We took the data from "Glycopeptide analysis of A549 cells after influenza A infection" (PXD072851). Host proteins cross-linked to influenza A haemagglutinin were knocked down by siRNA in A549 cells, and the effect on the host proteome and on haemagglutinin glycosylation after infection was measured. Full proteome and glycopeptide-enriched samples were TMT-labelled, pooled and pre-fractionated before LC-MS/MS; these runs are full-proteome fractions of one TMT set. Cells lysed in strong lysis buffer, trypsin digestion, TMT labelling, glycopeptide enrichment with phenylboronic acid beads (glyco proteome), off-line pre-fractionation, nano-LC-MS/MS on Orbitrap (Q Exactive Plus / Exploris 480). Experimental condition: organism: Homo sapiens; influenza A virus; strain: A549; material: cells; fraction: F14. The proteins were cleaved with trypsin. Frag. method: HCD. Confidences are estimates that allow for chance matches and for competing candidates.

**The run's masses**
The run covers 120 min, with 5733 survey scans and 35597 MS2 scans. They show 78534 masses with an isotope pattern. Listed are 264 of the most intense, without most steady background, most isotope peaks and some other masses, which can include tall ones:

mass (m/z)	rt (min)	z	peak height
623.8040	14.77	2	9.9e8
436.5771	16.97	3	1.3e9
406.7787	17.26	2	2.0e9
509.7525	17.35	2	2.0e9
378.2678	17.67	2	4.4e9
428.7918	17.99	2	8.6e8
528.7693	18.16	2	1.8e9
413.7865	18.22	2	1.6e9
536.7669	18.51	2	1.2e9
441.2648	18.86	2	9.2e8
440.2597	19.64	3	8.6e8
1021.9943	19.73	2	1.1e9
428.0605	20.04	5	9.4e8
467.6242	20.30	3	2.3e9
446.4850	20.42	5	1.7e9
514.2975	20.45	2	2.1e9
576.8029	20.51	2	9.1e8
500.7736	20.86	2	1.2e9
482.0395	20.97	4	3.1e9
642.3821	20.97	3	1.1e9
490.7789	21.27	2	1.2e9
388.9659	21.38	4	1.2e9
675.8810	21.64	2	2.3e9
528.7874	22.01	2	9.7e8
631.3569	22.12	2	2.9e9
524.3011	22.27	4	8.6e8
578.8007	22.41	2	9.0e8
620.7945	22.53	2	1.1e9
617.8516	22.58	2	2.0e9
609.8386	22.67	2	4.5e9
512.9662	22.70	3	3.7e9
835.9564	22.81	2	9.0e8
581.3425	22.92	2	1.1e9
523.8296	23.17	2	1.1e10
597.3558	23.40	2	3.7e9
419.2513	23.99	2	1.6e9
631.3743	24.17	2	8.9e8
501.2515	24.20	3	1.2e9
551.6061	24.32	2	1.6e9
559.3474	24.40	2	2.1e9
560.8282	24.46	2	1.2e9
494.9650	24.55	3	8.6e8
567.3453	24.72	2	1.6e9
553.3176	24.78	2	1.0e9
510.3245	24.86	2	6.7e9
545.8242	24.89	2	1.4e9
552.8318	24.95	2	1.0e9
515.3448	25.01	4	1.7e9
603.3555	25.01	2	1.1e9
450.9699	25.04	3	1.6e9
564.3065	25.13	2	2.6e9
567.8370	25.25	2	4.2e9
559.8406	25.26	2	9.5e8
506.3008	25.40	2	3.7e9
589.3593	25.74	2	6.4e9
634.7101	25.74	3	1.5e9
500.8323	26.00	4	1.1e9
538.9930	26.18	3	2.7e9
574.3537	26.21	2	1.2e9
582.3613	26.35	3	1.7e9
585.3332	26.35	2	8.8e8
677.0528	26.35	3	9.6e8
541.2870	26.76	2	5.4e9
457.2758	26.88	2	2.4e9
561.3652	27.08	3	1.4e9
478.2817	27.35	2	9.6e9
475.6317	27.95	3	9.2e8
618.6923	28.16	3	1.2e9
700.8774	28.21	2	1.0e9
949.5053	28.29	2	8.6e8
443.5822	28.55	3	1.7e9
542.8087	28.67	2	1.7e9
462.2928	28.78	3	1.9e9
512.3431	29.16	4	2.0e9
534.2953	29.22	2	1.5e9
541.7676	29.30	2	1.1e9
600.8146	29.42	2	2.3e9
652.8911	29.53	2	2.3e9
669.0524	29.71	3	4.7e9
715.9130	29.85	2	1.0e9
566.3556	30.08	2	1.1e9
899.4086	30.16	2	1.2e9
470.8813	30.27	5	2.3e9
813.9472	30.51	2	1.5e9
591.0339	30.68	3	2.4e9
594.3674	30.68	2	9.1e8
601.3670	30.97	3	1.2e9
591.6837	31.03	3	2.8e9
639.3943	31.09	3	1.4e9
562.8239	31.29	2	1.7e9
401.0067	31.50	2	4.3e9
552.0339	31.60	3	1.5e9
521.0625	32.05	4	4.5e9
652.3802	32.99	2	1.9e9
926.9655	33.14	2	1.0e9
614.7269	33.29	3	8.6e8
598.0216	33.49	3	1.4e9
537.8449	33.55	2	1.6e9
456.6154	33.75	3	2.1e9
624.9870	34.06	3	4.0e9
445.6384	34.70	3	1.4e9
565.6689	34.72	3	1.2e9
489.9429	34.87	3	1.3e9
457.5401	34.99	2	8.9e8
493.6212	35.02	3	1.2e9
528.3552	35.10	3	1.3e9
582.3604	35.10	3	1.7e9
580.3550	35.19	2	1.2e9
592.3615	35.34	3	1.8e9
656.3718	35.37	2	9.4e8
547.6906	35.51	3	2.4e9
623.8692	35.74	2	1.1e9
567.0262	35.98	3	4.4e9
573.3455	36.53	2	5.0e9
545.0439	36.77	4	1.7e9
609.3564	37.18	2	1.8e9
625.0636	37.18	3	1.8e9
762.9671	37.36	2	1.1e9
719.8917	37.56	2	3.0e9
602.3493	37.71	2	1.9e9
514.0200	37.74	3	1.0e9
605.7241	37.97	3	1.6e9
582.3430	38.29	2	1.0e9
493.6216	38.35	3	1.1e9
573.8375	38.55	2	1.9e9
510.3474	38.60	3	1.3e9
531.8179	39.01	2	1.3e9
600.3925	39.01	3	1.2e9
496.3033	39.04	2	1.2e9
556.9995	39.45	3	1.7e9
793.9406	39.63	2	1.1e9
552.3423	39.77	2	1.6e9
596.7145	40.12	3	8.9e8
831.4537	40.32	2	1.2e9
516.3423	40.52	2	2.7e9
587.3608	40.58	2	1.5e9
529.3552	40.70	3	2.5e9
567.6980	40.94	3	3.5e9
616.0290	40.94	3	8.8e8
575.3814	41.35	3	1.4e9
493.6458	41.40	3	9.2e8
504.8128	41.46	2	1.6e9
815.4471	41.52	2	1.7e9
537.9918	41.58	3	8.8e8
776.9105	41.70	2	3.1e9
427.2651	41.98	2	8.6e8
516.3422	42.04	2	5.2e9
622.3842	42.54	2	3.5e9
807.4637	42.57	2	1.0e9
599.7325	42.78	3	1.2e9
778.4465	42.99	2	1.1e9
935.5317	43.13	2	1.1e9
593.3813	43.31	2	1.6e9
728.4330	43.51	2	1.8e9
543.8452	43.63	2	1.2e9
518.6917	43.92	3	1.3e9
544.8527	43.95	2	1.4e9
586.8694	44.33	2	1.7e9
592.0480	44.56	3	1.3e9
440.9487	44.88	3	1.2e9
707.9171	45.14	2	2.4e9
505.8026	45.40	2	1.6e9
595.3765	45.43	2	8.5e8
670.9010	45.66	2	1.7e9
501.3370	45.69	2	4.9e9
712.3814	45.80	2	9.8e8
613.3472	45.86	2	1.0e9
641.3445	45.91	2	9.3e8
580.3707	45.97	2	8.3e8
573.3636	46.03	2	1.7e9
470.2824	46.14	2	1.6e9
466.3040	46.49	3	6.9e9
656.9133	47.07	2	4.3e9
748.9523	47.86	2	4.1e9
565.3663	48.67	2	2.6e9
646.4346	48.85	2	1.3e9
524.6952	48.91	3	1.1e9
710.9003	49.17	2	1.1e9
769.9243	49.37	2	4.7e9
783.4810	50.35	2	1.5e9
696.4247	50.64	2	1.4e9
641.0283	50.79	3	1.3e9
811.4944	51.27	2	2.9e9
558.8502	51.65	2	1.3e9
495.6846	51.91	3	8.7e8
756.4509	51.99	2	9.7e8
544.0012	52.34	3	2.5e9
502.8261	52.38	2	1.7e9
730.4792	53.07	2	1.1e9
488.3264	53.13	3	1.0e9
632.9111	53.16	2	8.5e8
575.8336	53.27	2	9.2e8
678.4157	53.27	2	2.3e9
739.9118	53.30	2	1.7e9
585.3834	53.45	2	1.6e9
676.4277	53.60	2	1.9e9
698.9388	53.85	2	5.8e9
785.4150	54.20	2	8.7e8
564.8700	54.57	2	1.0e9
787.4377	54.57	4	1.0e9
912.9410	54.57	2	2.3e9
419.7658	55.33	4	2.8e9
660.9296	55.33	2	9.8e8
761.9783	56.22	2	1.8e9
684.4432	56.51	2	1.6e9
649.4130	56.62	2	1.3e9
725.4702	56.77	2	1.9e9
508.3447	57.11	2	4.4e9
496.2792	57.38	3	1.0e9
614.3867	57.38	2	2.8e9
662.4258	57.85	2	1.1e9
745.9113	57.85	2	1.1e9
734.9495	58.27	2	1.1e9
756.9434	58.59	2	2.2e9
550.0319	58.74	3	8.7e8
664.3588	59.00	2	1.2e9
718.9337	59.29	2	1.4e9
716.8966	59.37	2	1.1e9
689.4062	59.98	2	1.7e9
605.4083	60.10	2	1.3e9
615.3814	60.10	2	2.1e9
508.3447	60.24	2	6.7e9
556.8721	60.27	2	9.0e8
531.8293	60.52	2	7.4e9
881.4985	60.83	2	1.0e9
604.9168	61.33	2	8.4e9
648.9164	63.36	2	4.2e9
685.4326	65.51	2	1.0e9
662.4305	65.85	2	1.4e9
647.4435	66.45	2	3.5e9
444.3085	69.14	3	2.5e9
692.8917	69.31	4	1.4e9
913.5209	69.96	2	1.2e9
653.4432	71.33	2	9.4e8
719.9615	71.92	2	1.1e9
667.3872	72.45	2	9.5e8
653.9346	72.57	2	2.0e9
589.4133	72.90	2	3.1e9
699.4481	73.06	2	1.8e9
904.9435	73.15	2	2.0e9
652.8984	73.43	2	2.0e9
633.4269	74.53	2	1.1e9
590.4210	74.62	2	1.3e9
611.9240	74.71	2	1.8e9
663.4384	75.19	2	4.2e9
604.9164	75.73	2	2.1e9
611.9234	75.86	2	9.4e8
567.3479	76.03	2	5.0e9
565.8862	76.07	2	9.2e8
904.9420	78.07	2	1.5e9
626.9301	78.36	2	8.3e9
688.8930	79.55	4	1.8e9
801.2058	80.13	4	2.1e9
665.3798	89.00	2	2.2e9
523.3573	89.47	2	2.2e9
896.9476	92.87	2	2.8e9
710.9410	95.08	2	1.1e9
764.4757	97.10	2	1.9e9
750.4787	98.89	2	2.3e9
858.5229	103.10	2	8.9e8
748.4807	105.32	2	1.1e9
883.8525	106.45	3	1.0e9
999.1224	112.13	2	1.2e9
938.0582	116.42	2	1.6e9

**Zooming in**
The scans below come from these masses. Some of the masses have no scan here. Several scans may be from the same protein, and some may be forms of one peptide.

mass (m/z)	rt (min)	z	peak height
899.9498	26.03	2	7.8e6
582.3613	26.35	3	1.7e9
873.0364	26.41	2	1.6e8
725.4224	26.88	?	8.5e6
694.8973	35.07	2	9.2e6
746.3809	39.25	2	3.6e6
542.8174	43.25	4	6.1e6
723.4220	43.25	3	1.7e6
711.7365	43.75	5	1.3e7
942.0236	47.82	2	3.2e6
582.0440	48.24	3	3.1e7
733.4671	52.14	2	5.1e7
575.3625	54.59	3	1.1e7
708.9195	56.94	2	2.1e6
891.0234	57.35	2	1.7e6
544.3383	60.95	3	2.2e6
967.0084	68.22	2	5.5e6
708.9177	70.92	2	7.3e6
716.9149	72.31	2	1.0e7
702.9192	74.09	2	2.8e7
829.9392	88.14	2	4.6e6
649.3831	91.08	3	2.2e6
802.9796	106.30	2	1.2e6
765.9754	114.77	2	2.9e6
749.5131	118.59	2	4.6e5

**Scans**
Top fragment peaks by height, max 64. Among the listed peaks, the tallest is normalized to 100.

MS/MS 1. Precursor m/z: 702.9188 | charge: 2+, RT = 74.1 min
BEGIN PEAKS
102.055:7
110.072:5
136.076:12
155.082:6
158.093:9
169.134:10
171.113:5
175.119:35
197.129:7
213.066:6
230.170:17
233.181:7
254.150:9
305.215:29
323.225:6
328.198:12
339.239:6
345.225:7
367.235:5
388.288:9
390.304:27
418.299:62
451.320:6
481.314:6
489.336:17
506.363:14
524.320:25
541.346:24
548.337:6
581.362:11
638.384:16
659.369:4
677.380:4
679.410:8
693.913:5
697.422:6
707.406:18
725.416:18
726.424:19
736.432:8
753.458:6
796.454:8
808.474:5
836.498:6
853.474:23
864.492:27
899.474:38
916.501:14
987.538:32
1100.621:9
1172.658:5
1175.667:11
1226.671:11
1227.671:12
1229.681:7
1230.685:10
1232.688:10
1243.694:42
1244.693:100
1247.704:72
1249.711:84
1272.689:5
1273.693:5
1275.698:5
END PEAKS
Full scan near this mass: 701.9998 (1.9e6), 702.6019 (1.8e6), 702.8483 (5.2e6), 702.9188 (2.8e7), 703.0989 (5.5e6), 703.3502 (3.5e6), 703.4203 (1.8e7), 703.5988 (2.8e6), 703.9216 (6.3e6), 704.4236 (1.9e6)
Marked peaks: 175.119 y1+, 345.225 y3+, 541.346 y5+, 726.424 y7+, 916.501 y8+, 987.538 y9+, 418.299 b1+, 489.336 b2+, 679.410 b3+, 736.432 b4+, 864.492 b5+, 158.093 y1-NH3+, 328.198 y3-NH3+, 524.320 y5-NH3+, 899.474 y8-NH3+, 390.304 a1+, 836.498 a5+, 693.913 precursor-H2O++, 254.150 int. PVG, 367.235 int. PVGL, 305.215 whole tag
Candidate peptides:
1. [TMTpro]-LAW[Trp->Kynurenin]GQPVGLR - 0.90
From: Glutamine--tRNA ligase (QARS1, P47897)

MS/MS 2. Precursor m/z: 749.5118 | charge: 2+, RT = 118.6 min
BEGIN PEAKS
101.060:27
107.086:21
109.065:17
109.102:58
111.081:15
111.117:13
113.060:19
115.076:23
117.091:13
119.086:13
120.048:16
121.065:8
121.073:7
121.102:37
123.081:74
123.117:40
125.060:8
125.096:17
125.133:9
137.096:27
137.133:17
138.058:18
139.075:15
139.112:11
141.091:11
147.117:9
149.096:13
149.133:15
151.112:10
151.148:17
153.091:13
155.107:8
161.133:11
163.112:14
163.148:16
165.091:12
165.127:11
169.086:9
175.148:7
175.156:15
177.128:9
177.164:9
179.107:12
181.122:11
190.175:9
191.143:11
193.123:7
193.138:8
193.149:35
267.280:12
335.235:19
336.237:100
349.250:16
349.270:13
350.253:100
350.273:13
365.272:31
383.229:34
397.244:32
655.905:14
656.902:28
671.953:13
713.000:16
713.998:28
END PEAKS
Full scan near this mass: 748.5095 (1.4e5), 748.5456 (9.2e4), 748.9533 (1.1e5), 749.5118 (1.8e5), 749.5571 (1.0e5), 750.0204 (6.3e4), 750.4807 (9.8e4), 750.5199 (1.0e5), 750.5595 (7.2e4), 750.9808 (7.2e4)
Marked peaks: -
Candidate peptides: no peptide assigned

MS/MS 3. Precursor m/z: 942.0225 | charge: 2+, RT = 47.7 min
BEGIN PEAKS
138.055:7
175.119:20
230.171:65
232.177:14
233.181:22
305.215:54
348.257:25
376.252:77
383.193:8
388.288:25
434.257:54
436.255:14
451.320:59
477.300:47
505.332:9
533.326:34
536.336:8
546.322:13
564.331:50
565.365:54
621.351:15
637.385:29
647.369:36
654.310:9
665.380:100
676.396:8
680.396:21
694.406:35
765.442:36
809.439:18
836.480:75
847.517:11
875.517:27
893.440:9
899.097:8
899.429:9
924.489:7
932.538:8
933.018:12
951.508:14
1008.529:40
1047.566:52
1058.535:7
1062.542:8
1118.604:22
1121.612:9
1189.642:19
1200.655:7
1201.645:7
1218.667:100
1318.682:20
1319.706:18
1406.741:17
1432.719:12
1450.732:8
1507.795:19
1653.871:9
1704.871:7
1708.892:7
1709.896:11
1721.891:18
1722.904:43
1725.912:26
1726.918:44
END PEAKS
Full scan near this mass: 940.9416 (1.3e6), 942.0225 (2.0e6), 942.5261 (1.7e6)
Marked peaks: 451.320 y1+, 565.365 y2+, 694.406 y3+, 765.442 y4+, 836.480 y5+, 951.508 y6+, 1008.529 y7+, 1121.612 y8+, 1218.667 y9+, 1319.706 y10+, 1406.741 y11+, 1507.795 y12+, 376.252 b1+, 477.300 b2+, 564.331 b3+, 665.380 b4+, 875.517 b6+, 932.538 b7+, 1047.566 b8+, 1118.604 b9+, 1189.642 b10+, 1318.682 b11+, 1432.719 b12+, 676.396 y3-H2O+, 1200.655 y9-H2O+, 1201.645 y9-NH3+, 546.322 b3-H2O+, 647.369 b4-H2O+, 348.257 a1+, 536.336 a3+, 637.385 a4+, 847.517 a6+, 933.018 precursor-H2O++, 383.193 int. PLGD, 305.215 whole tag
Candidate peptides:
1. [TMTpro]-ATSTPLGDAAENK[TMTpro] - 0.99
From: 3-oxoacyl-[acyl-carrier-protein] synthase, mitochondrial (OXSM, Q9NWU1)

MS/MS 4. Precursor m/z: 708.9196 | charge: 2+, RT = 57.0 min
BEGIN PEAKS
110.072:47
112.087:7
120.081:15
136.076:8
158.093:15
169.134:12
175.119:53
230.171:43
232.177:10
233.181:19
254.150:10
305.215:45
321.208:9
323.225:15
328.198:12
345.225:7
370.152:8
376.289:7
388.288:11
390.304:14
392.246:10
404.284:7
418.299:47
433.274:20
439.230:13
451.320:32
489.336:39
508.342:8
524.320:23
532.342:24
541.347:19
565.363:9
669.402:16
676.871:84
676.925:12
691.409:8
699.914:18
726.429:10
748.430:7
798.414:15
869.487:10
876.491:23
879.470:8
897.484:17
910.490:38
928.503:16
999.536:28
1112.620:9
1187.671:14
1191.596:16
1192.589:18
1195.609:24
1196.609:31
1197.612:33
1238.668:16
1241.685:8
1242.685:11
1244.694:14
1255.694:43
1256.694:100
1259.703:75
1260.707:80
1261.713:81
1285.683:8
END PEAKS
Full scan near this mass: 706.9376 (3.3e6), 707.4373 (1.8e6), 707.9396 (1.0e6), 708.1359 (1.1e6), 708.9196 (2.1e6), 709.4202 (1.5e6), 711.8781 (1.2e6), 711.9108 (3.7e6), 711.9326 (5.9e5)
Against scan 1, this peptide measures about 12.00 Da heavier. Recurring here: that scan's b1+, b2+, y1+, y3+, y5+ and y7+. Shifted by that mass: that scan's b3+ to 691.409, b4+ to 748.430, b5+ to 876.491, y8+ to 928.503, y9+ to 999.536.
Marked peaks: 175.119 y1+, 345.225 y3+, 541.347 y5+, 669.402 y6+, 726.429 y7+, 928.503 y8+, 999.536 y9+, 418.299 b1+, 489.336 b2+, 691.409 b3+, 748.430 b4+, 876.491 b5+, 158.093 y1-NH3+, 328.198 y3-NH3+, 524.320 y5-NH3+, 390.304 a1+, 699.914 precursor-H2O++, 254.150 int. PVG, 112.087 immonium R-NH3, 305.215 whole tag
Candidate peptides:
1. [TMTpro]-LAW[Oxidation]GQPVGLR - 0.90
From: Glutamine--tRNA ligase (QARS1, P47897)

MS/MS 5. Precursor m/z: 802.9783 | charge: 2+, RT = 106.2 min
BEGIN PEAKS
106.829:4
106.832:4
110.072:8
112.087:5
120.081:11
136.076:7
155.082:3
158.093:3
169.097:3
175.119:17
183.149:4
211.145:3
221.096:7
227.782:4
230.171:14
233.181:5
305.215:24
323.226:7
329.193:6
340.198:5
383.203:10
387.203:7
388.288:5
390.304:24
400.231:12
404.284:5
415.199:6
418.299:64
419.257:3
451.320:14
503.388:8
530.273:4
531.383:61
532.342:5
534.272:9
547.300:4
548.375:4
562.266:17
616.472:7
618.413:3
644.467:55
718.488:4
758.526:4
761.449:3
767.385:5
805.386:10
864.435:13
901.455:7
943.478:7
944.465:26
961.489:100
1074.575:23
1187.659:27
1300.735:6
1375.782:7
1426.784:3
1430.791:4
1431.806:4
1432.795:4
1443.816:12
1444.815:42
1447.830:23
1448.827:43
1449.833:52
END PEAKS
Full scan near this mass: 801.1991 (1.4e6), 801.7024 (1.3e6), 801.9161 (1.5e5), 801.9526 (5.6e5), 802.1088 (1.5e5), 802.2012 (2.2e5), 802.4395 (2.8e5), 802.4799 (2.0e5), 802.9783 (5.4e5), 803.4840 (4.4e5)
Marked peaks: 175.119 y1+, 400.231 y4+, 547.300 y5+, 767.385 y7+, 864.435 y8+, 961.489 y9+, 1074.575 y10+, 1187.659 y11+, 418.299 b1+, 531.383 b2+, 644.467 b3+, 158.093 y1-NH3+, 383.203 y4-NH3+, 530.273 y5-NH3+, 944.465 y9-NH3+, 390.304 a1+, 503.388 a2+, 616.472 a3+, 155.082 int. PG, 169.097 int. PA, 183.149 int. LP-CO, 211.145 int. LP, 415.199 int. PPGY, 562.266 int. PPGYF, 112.087 immonium R-NH3, 120.081 immonium F, 136.076 immonium Y, 305.215 whole tag
Candidate peptides:
1. [TMTpro]-LLLPPGYFPAGR - 0.98
From: Innate immunity activator protein (INAVA, Q3KP66)

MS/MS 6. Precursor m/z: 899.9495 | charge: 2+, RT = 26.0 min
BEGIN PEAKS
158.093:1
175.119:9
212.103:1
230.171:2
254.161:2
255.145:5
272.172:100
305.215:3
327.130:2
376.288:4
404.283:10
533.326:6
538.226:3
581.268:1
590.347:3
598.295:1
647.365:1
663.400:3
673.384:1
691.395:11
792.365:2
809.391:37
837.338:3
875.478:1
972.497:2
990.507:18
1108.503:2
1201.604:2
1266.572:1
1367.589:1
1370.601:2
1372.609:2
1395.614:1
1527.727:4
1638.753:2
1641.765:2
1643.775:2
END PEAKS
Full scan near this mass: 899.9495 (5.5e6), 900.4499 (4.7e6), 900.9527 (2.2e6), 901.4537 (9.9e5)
Marked peaks: 175.119 y1+, 272.172 y2+, 598.295 y5+, 809.391 y7+, 1108.503 y10+, 1266.572 y12+, 1395.614 y13+, 404.283 b1+, 533.326 b2+, 590.347 b3+, 691.395 b4+, 875.478 b6+, 990.507 b7+, 1201.604 b9+, 1527.727 b12+, 158.093 y1-NH3+, 254.161 y2-H2O+, 255.145 y2-NH3+, 581.268 y5-NH3+, 792.365 y7-NH3+, 673.384 b4-H2O+, 972.497 b7-H2O+, 376.288 a1+, 663.400 a4+, 212.103 int. PN, 327.130 int. DPN, 538.226 int. PNPND, 305.215 whole tag
Candidate peptides:
1. [TMTpro]-VEGTPSDPNPNDPR - 0.99
From: Mannose-1-phosphate guanylyltransferase regulatory subunit alpha (GMPPA, Q96IJ6)

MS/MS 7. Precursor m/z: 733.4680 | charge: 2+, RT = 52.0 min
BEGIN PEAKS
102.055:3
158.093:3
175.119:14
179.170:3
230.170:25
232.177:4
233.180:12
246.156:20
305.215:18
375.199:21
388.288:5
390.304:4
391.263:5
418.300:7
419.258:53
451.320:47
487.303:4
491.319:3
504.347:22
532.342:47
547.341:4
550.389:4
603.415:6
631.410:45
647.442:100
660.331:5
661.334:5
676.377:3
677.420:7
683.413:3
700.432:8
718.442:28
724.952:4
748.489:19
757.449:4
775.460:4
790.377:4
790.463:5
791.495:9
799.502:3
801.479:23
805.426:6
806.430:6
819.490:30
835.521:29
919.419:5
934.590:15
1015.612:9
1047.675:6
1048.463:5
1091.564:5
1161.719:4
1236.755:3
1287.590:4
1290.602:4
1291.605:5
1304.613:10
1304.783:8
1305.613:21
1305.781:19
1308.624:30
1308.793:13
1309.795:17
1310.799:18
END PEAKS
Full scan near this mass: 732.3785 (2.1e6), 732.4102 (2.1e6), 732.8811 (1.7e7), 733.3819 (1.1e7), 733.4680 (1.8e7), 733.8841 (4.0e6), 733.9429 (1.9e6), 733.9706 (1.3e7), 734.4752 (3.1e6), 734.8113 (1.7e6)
Marked peaks: 451.320 y1+, 550.389 y2+, 647.442 y3+, 748.489 y4+, 835.521 y5+, 934.590 y6+, 1047.675 y7+, 419.258 b1+, 532.342 b2+, 631.410 b3+, 718.442 b4+, 819.490 b5+, 1015.612 b7+, 700.432 b4-H2O+, 801.479 b5-H2O+, 391.263 a1+, 504.347 a2+, 603.415 a3+, 791.495 a5+, 724.952 precursor-NH3++, 305.215 whole tag
Candidate peptides:
1. [TMTpro]-NIVSTPVK[TMTpro] - 0.99
From: Hydroxymethylglutaryl-CoA lyase, mitochondrial (HMGCL, P35914)

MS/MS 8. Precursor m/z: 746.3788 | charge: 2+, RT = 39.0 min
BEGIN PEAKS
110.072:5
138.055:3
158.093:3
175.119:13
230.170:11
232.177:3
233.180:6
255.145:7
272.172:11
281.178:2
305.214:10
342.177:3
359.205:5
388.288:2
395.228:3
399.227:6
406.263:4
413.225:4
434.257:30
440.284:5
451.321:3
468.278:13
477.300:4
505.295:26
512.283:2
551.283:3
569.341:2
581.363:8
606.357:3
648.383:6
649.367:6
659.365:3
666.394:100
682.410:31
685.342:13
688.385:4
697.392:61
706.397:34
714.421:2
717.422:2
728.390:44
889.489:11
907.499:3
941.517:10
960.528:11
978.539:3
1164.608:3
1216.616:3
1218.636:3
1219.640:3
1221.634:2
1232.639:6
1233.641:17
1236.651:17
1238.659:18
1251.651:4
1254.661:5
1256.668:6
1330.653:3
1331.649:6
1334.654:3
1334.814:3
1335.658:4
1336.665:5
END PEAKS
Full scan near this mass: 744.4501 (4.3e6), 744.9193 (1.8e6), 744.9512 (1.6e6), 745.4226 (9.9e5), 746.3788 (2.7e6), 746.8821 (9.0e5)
Marked peaks: -
Candidate peptides: unassigned

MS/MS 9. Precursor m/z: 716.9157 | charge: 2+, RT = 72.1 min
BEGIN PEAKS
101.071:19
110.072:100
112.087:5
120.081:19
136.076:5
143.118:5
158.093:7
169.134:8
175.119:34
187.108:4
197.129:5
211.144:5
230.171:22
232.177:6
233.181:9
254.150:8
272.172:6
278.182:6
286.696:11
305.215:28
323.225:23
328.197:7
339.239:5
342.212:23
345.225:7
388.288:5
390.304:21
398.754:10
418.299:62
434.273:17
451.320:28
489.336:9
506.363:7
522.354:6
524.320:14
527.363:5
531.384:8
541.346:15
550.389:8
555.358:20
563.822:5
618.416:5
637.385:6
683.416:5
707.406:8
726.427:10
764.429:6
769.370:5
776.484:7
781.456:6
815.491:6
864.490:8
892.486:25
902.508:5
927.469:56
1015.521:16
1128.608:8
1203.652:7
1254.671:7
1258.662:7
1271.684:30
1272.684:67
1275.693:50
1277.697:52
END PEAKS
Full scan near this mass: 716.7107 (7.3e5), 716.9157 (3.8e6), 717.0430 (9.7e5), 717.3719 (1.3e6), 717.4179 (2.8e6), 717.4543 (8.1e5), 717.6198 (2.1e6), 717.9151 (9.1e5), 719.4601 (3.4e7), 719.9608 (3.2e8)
Relative to scan 4, this peptide measures about 15.99 Da heavier. Recurring here: scan 4's b1+, b2+, y1+, y3+, y5+ and y7+. Shifted by that mass: that scan's b3+ to 707.406, b4+ to 764.429, b5+ to 892.486.
Marked peaks: 175.119 y1+, 345.225 y3+, 541.346 y5+, 726.427 y7+, 418.299 b1+, 489.336 b2+, 707.406 b3+, 764.429 b4+, 892.486 b5+, 158.093 y1-NH3+, 328.197 y3-NH3+, 524.320 y5-NH3+, 927.469 y8-NH3+, 1128.608 b8-NH3+, 390.304 a1+, 864.490 a5+, 254.150 int. PVG, 101.071 immonium Q, 112.087 immonium R-NH3, 305.215 whole tag
Candidate peptides:
1. [TMTpro]-LAW[Dioxidation]GQPVGLR - 0.90
From: Glutamine--tRNA ligase (QARS1, P47897)

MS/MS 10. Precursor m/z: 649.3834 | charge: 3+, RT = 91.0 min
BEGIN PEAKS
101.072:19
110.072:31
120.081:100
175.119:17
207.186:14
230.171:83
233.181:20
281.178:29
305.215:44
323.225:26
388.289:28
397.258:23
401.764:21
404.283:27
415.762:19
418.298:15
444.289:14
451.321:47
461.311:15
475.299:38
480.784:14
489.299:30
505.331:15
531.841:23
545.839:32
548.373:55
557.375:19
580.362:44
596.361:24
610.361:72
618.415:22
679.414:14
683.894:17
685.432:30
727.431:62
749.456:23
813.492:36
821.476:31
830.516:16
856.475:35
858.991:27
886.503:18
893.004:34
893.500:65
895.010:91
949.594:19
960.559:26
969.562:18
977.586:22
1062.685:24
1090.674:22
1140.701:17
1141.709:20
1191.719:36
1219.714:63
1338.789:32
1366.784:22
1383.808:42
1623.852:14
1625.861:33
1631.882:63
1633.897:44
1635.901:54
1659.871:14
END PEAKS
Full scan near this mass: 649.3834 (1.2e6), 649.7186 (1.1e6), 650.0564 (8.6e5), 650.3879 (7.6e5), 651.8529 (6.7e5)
Marked peaks: 580.362 y2+, 727.431 y3+, 856.475 y4+, 969.562 y5+, 461.311 b1+, 830.516 b4+, 415.762 b4++, 977.586 b5+, 489.299 b5++, 1090.674 b6+, 545.839 b6++, 1219.714 b7+, 610.361 b7++, 1366.784 b8+, 683.894 b8++, 557.375 b2-NH3+, 685.432 b3-NH3+, 813.492 b4-NH3+, 960.559 b5-NH3+, 480.784 b5-NH3++, 949.594 a5+, 1191.719 a7+, 1338.789 a8+, 101.072 immonium Q, 120.081 immonium F, 305.215 whole tag
Candidate peptides:
1. [TMTpro]-RLQQFLEFK[TMTpro]E - 0.99
From: Nucleoporin NDC1 (NDC1, Q9BTX1)

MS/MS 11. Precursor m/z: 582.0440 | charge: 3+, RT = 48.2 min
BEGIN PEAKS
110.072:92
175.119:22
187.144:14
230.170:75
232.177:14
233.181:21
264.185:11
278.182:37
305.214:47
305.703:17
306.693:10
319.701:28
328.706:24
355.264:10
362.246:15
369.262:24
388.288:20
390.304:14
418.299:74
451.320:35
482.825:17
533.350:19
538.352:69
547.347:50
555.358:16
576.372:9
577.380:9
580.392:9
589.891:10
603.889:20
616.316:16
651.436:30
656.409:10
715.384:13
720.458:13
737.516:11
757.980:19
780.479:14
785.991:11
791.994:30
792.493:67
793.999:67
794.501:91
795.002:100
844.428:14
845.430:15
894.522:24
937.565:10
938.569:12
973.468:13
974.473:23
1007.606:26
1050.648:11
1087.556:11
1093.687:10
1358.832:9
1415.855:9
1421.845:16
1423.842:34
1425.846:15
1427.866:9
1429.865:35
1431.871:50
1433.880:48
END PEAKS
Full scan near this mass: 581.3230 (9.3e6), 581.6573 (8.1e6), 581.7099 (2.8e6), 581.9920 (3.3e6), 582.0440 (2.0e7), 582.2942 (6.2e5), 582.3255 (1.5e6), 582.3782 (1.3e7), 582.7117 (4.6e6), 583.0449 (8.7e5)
Marked peaks: 451.320 y1+, 538.352 y2+, 651.436 y3+, 780.479 y4+, 894.522 y5+, 1007.606 y6+, 737.516 b1+, 369.262 b1++, 482.825 b3++, 1093.687 b4+, 547.347 b4++, 603.889 b5++, 576.372 precursor-NH3+++, 305.214 whole tag
Candidate peptides:
1. [TMTpro]-K[TMTpro]LNEISK[TMTpro] - 0.75
2. [TMTpro]-K[TMTpro]LNELSK[TMTpro] - 0.20
From: Galectin-3 (LGALS3, P17931) (or a close relative)

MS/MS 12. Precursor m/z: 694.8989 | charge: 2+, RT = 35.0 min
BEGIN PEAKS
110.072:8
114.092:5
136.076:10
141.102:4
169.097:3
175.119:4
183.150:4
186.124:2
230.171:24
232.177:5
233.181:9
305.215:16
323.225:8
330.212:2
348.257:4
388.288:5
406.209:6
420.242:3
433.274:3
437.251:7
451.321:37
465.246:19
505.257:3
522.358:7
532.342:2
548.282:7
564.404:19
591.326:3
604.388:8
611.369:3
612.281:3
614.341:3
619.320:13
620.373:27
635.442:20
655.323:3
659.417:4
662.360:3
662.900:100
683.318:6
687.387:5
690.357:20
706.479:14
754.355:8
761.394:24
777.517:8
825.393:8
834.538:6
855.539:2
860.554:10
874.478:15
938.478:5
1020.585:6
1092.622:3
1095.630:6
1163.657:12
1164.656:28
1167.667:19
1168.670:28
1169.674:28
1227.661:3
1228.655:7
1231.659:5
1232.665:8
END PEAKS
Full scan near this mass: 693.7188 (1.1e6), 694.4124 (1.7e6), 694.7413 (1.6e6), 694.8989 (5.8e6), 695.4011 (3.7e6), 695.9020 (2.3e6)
Marked peaks: 451.321 y1+, 564.404 y2+, 635.442 y3+, 706.479 y4+, 777.517 y5+, 465.246 b1+, 612.281 b2+, 683.318 b3+, 754.355 b4+, 825.393 b5+, 938.478 b6+, 860.554 y6-CH4SO+, 548.282 b2-CH4SO+, 619.320 b3-CH4SO+, 690.357 b4-CH4SO+, 761.394 b5-CH4SO+, 874.478 b6-CH4SO+, 437.251 a1+, 655.323 a3+, 662.900 precursor-CH4SO++, 305.215 whole tag
Candidate peptides:
1. [TMTpro]-C[Carbamidomethyl]M[Oxidation]AAALK[TMTpro] - 0.99
From: 3-oxoacyl-[acyl-carrier-protein] synthase, mitochondrial (OXSM, Q9NWU1)

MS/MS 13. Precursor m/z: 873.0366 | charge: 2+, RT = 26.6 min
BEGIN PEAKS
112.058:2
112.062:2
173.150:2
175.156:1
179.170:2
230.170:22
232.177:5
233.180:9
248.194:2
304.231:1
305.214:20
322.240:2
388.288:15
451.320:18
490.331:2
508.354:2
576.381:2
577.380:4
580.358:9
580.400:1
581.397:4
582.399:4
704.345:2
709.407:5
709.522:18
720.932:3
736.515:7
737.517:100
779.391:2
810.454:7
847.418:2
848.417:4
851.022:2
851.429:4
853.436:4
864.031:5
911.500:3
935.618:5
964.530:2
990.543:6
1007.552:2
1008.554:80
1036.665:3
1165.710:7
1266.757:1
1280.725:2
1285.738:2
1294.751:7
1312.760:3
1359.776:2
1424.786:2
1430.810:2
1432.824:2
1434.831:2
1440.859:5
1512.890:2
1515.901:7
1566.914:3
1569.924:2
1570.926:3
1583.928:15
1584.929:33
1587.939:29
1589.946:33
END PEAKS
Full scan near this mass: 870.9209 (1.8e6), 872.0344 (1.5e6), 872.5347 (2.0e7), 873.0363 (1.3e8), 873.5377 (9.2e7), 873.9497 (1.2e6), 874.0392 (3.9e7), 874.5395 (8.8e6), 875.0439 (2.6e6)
Marked peaks: 451.320 y1+, 580.358 y2+, 709.407 y3+, 810.454 y4+, 911.500 y5+, 1008.554 y6+, 737.517 b1+, 935.618 b3+, 1036.665 b4+, 1165.710 b5+, 1294.751 b6+, 990.543 y6-H2O+, 709.522 a1+, 1266.757 a6+, 864.031 precursor-H2O++, 305.214 whole tag
Candidate peptides:
1. [TMTpro]-K[TMTpro]PTTEEK[TMTpro] - 0.99
From: Large ribosomal subunit protein uL4 (RPL4, P36578)

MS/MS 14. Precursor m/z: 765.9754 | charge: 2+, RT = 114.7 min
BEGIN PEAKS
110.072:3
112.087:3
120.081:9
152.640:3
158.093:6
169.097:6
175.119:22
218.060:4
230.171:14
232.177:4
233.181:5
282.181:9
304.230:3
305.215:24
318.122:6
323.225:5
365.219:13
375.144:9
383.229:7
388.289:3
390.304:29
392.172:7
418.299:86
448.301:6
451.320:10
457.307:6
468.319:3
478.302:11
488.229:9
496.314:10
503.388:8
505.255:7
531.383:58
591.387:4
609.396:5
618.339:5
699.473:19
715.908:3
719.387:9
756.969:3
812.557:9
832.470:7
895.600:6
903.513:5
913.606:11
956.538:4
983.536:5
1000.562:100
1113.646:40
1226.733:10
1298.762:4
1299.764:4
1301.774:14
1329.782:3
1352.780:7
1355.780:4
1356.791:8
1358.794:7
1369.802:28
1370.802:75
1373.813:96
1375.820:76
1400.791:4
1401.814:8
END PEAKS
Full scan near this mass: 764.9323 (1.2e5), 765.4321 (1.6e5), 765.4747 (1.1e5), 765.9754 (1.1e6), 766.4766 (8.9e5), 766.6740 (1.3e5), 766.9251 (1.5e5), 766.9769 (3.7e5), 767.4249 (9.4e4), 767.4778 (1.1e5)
Marked peaks: 175.119 y1+, 392.172 y3+, 505.255 y4+, 618.339 y5+, 719.387 y6+, 832.470 y7+, 903.513 y8+, 1000.562 y9+, 1113.646 y10+, 418.299 b1+, 531.383 b2+, 699.473 b4+, 812.557 b5+, 913.606 b6+, 158.093 y1-NH3+, 318.122 y2-NH3+, 375.144 y3-NH3+, 488.229 y4-NH3+, 983.536 y9-NH3+, 895.600 b6-H2O+, 390.304 a1+, 503.388 a2+, 756.969 precursor-H2O++, 169.097 int. PA, 218.060 int. GC[Carbamidomethyl], 282.181 int. LPA, 383.229 int. PAIT, 496.314 int. PAITI, 609.396 int. PAITIL, 112.087 immonium R-NH3, 305.215 whole tag
Candidate peptides:
1. [TMTpro]-LLPAITILGC[Carbamidomethyl]R - 0.99
From: Mannose-1-phosphate guanylyltransferase regulatory subunit alpha (GMPPA, Q96IJ6)

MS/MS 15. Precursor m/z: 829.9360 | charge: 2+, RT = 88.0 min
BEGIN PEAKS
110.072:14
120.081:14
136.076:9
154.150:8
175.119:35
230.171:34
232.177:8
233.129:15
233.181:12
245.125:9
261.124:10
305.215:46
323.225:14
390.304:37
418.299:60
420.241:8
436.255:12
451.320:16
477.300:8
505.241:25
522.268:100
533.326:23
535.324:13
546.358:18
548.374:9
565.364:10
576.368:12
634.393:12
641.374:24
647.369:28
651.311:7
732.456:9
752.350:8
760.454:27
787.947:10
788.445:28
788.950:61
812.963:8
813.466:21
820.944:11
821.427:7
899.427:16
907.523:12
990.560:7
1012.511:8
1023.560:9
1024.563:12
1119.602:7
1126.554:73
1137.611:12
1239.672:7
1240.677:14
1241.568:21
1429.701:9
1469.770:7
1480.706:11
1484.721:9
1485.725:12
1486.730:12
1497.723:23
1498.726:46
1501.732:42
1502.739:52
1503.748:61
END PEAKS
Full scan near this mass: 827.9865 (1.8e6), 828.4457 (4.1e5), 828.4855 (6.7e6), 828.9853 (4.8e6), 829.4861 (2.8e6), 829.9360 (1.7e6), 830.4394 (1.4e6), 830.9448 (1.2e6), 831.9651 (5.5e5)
Marked peaks: 175.119 y1+, 522.268 y4+, 651.311 y5+, 899.427 y7+, 1012.511 y8+, 1126.554 y9+, 418.299 b1+, 533.326 b2+, 647.369 b3+, 760.454 b4+, 907.523 b5+, 1137.611 b7+, 245.125 y2-NH3+, 505.241 y4-NH3+, 990.560 b6-H2O+, 1119.602 b7-H2O+, 390.304 a1+, 732.456 a4+, 821.427 precursor-NH3++, 233.129 int. PY-CO, 261.124 int. PY, 120.081 immonium F, 136.076 immonium Y, 305.215 whole tag
Candidate peptides:
1. [TMTpro]-IDNIFTEPYSR - 0.90
From: Zinc finger MYM-type protein 4 (ZMYM4, Q5VZL5)

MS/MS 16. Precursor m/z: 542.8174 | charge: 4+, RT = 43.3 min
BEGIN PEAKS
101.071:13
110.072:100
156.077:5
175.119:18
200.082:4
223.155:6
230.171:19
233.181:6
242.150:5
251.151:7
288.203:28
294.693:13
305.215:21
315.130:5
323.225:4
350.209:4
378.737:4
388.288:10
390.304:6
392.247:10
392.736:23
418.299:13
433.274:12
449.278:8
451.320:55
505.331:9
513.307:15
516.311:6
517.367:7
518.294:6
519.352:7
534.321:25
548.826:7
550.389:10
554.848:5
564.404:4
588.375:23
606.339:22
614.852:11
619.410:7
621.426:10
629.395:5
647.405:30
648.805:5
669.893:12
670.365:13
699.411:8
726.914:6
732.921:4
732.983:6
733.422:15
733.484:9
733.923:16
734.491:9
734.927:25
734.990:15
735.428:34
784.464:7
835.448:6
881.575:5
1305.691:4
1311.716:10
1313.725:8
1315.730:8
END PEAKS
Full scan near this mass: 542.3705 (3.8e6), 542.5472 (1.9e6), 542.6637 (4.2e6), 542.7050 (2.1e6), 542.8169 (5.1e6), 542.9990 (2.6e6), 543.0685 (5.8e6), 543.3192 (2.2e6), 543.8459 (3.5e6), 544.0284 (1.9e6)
Marked peaks: 451.320 y1+, 588.375 y2+, 294.693 y2++, 433.274 b1+, 534.321 b2+, 647.405 b3+, 784.464 b4+, 392.736 b4++, 449.278 b5++, 513.307 b6++, 548.826 b7++, 606.339 b8++, 670.365 b9++, 726.914 b10++, 699.411 y3-NH3+, 350.209 y3-NH3++, 516.311 b2-H2O+, 629.395 b3-H2O+, 619.410 a3+, 223.155 int. IH-CO, 242.150 int. LQ, 251.151 int. IH, 315.130 int. QAD, 101.071 immonium Q, 110.072 immonium H, 305.215 whole tag
Candidate peptides:
1. [TMTpro]-QTIHLQADQLQHK[TMTpro] - 0.99
From: BRCA2-interacting transcriptional repressor EMSY (EMSY, Q7Z589)

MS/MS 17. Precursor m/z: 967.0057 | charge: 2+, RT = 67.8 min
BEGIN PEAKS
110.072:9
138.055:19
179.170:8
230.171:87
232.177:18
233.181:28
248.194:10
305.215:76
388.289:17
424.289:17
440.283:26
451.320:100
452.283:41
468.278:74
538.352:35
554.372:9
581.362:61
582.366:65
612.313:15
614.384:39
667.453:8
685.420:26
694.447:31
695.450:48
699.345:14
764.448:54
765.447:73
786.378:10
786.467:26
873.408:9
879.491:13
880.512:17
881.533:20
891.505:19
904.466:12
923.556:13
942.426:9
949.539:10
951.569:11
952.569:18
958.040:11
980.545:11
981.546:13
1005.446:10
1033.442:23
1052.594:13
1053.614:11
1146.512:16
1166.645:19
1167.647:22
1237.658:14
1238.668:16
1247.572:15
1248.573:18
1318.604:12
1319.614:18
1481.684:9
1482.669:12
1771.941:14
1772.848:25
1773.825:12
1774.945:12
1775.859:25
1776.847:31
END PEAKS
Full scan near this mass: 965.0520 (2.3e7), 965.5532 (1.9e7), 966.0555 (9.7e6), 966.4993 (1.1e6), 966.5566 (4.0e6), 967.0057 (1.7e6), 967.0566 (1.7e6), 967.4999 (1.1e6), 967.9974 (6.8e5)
Marked peaks: 451.320 y1+, 614.384 y2+, 685.420 y3+, 786.467 y4+, 452.283 b1+, 612.313 b2+, 699.345 b3+, 786.378 b4+, 873.408 b5+, 1033.442 b6+, 1247.572 b8+, 1318.604 b9+, 1481.684 b10+, 424.289 a1+, 1005.446 a6+, 305.215 whole tag, 1248.573 b8+ 13C, 1319.614 b9+ 13C
Candidate peptides:
1. [TMTpro]-FC[Carbamidomethyl]SSSC[Carbamidomethyl]ITAYK[TMTpro] via the M+1 peak - 0.90
From: Zinc finger MYM-type protein 4 (ZMYM4, Q5VZL5)

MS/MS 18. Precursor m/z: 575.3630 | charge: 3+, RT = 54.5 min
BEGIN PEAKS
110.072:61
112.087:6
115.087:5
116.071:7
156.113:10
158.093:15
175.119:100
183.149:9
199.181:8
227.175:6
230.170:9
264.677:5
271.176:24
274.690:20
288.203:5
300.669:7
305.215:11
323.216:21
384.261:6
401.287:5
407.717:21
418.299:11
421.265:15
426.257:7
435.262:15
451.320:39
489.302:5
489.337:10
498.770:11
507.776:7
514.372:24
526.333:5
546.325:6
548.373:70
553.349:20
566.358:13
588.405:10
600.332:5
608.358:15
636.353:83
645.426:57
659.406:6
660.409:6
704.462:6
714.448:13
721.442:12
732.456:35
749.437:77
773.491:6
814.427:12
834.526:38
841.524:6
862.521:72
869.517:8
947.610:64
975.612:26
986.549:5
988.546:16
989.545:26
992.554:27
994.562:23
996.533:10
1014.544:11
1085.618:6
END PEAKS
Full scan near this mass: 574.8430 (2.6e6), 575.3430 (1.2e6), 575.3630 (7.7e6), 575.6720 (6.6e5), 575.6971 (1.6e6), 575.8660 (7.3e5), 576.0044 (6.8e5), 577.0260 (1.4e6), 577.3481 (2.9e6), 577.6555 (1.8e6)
Marked peaks: 451.320 y1+, 548.373 y2+, 274.690 y2++, 323.216 y3++, 418.299 b1+, 489.337 b2+, 588.405 b3+, 645.426 b4+, 732.456 b5+, 869.517 b6+, 435.262 b6++, 714.448 b5-H2O+, 426.257 b6-H2O++, 704.462 a5+, 841.524 a6+, 110.072 immonium H, 305.215 whole tag
Candidate peptides:
1. [TMTpro]-LAVGSHPLPPK[TMTpro] - 0.99
From: PDZ domain-containing protein 8 (PDZD8, Q8NEN9)

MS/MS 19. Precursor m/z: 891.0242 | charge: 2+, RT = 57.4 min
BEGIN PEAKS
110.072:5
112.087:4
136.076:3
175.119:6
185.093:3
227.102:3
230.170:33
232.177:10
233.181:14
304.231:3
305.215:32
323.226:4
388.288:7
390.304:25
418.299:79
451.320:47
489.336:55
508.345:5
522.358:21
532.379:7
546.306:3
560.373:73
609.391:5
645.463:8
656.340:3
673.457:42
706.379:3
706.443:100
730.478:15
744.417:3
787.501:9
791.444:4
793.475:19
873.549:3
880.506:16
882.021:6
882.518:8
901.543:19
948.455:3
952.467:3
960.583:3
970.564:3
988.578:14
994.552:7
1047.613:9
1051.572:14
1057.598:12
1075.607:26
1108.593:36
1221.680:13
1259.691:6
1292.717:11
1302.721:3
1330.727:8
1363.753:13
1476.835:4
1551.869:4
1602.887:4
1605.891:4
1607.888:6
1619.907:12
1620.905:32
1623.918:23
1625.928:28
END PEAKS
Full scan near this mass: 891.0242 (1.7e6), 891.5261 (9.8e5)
Marked peaks: 451.320 y1+, 522.358 y2+, 609.391 y3+, 706.443 y4+, 793.475 y5+, 880.506 y6+, 994.552 y7+, 1051.572 y8+, 1108.593 y9+, 1221.680 y10+, 1292.717 y11+, 1363.753 y12+, 418.299 b1+, 489.336 b2+, 560.373 b3+, 673.457 b4+, 730.478 b5+, 787.501 b6+, 901.543 b7+, 988.578 b8+, 1075.607 b9+, 1259.691 b11+, 1330.727 b12+, 970.564 b8-H2O+, 1057.598 b9-H2O+, 390.304 a1+, 532.379 a3+, 645.463 a4+, 873.549 a7+, 960.583 a8+, 1047.613 a9+, 882.021 precursor-H2O++, 882.518 precursor-NH3++, 185.093 int. SP, 305.215 whole tag
Candidate peptides:
1. [TMTpro]-LAALGGNSSPSAK[TMTpro] - 0.99
From: Large ribosomal subunit protein P2 (RPLP2, P05387)

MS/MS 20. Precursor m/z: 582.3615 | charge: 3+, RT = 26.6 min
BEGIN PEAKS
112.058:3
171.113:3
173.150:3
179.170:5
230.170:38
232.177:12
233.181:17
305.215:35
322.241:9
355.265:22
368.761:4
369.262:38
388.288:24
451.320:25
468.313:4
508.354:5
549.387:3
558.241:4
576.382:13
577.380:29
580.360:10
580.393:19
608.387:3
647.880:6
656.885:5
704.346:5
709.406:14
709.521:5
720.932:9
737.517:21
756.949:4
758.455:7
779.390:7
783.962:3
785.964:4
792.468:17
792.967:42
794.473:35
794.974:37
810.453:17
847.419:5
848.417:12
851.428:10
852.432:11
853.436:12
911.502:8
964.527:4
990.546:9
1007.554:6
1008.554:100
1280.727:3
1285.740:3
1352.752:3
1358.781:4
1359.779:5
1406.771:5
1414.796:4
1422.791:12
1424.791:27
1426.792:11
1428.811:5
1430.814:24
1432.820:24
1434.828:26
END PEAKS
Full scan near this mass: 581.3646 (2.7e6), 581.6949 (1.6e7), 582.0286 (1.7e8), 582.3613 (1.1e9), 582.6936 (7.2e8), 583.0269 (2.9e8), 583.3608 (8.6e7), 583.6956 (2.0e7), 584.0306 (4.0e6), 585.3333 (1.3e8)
The same neutral mass as scan 13, in a different charge state and at about the same time. Recurring here: that scan's b1+, y1+, y2+, y3+, y4+, y5+ and y6+.
Marked peaks: 451.320 y1+, 580.360 y2+, 709.406 y3+, 810.453 y4+, 911.502 y5+, 1008.554 y6+, 737.517 b1+, 369.262 b1++, 468.313 b3++, 647.880 b6++, 990.546 y6-H2O+, 709.521 a1+, 558.241 int. PTTEE, 305.215 whole tag
Candidate peptides:
1. [TMTpro]-K[TMTpro]PTTEEK[TMTpro] - 0.99
From: Large ribosomal subunit protein uL4 (RPL4, P36578)

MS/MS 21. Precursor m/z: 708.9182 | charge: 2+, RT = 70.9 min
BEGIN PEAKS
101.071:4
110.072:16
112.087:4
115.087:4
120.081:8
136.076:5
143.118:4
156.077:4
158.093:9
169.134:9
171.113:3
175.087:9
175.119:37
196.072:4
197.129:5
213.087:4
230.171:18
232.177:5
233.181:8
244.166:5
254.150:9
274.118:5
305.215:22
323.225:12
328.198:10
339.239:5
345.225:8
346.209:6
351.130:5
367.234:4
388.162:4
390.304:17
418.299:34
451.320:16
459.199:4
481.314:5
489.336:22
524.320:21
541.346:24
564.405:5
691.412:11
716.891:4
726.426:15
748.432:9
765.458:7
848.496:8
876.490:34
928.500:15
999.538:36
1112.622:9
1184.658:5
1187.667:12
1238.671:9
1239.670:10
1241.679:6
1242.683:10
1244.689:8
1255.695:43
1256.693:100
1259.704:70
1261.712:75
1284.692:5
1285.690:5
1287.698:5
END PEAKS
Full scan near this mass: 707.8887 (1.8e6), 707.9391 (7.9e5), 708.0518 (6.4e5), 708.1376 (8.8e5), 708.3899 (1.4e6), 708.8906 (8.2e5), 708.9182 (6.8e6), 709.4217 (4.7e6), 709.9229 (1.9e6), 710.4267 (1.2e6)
The same precursor as scan 4, but 14 min later. Recurring here: that scan's b4+, b5+, y1+, y3+, y5+, y7+, y8+ and y9+.
Marked peaks: 175.119 y1+, 345.225 y3+, 541.346 y5+, 726.426 y7+, 928.500 y8+, 999.538 y9+, 418.299 b1+, 489.336 b2+, 691.412 b3+, 748.432 b4+, 876.490 b5+, 158.093 y1-NH3+, 328.198 y3-NH3+, 524.320 y5-NH3+, 390.304 a1+, 848.496 a5+, 254.150 int. PVG, 367.234 int. PVGL, 388.162 int. W[Oxidation]GQ, 459.199 int. AW[Oxidation]GQ, 101.071 immonium Q, 112.087 immonium R-NH3, 305.215 whole tag
Candidate peptides:
1. [TMTpro]-LAW[Oxidation]GQPVGLR - 0.90
From: Glutamine--tRNA ligase (QARS1, P47897)

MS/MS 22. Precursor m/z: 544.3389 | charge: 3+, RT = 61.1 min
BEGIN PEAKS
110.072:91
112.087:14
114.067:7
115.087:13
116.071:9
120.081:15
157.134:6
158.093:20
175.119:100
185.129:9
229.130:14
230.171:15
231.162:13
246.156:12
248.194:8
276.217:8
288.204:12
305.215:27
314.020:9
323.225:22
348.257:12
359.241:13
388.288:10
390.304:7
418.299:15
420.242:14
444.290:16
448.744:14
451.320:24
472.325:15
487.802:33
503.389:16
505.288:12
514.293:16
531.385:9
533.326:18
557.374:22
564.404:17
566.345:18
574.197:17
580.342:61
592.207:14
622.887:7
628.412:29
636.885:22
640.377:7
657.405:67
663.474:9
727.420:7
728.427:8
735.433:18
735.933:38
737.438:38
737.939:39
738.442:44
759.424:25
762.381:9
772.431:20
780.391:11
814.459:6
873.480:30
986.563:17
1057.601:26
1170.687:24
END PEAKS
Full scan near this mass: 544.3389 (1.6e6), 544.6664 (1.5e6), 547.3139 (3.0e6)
Marked peaks: 175.119 y1+, 246.156 y2+, 359.241 y3+, 472.325 y4+, 657.405 y6+, 772.431 y7+, 873.480 y8+, 986.563 y9+, 1057.601 y10+, 1170.687 y11+, 231.162 b1++, 323.225 b3++, 487.802 b6++, 580.342 b8++, 636.885 b9++, 158.093 y1-NH3+, 229.130 y2-NH3+, 640.377 y6-NH3+, 557.374 b2-NH3+, 628.412 b3-NH3+, 157.134 int. IA-CO, 185.129 int. IA, 112.087 immonium R-NH3, 305.215 whole tag
Candidate peptides:
1. [TMTpro]-RIALTDNALIAR - 0.99
From: Large ribosomal subunit protein uL30 (RPL7, P18124)

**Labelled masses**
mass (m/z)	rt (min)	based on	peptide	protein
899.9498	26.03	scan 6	[TMTpro]-VEGTPSDPNPNDPR	GMPPA
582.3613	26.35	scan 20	[TMTpro]-K[TMTpro]PTTEEK[TMTpro]	RPL4
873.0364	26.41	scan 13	[TMTpro]-K[TMTpro]PTTEEK[TMTpro]	RPL4
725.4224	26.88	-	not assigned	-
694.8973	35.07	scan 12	[TMTpro]-C[Carbamidomethyl]M[Oxidation]AAALK[TMTpro]	OXSM
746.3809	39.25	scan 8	not assigned	-
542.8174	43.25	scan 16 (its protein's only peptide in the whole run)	[TMTpro]-QTIHLQADQLQHK[TMTpro]	EMSY (rests on one peptide)
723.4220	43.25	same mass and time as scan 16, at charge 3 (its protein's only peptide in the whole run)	[TMTpro]-QTIHLQADQLQHK[TMTpro]	EMSY (rests on one peptide)
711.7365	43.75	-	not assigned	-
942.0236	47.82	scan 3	[TMTpro]-ATSTPLGDAAENK[TMTpro]	OXSM
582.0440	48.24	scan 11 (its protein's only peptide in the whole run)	[TMTpro]-K[TMTpro]LNEISK[TMTpro] (I or L uncertain)	LGALS3 (or a close relative) (rests on one peptide)
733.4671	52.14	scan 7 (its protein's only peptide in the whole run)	[TMTpro]-NIVSTPVK[TMTpro]	HMGCL (rests on one peptide)
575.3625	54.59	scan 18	[TMTpro]-LAVGSHPLPPK[TMTpro]	PDZD8
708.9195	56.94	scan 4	[TMTpro]-LAW[Oxidation]GQPVGLR	QARS1
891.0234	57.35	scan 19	[TMTpro]-LAALGGNSSPSAK[TMTpro]	RPLP2
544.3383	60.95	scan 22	[TMTpro]-RIALTDNALIAR	RPL7
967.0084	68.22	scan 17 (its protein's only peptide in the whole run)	[TMTpro]-FC[Carbamidomethyl]SSSC[Carbamidomethyl]ITAYK[TMTpro] via the M+1 peak	ZMYM4 (rests on one peptide)
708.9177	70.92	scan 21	[TMTpro]-LAW[Oxidation]GQPVGLR	QARS1
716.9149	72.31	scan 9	[TMTpro]-LAW[Dioxidation]GQPVGLR	QARS1
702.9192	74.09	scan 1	[TMTpro]-LAW[Trp->Kynurenin]GQPVGLR	QARS1
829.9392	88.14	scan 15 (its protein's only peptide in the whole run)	[TMTpro]-IDNIFTEPYSR	ZMYM4 (rests on one peptide)
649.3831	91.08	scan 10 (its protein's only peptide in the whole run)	[TMTpro]-RLQQFLEFK[TMTpro]E	NDC1 (rests on one peptide)
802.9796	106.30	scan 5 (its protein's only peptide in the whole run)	[TMTpro]-LLLPPGYFPAGR	INAVA (rests on one peptide)
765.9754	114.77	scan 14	[TMTpro]-LLPAITILGC[Carbamidomethyl]R	GMPPA
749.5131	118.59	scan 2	not assigned	-

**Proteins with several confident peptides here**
- Scans 3 and 12: 2 peptides of 3-oxoacyl-[acyl-carrier-protein] synthase, mitochondrial (OXSM, Q9NWU1). These scans cover residues 327-333 and 349-361 of its 459 residues.
- Scans 6 and 14: 2 peptides of Mannose-1-phosphate guanylyltransferase regulatory subunit alpha (GMPPA, Q96IJ6). These scans cover residues 353-366 and 380-390 of its 420 residues.
- Scans 15 and 17: 2 peptides of Zinc finger MYM-type protein 4 (ZMYM4, Q5VZL5). These scans cover residues 512-522 and 1324-1334 of its 1548 residues.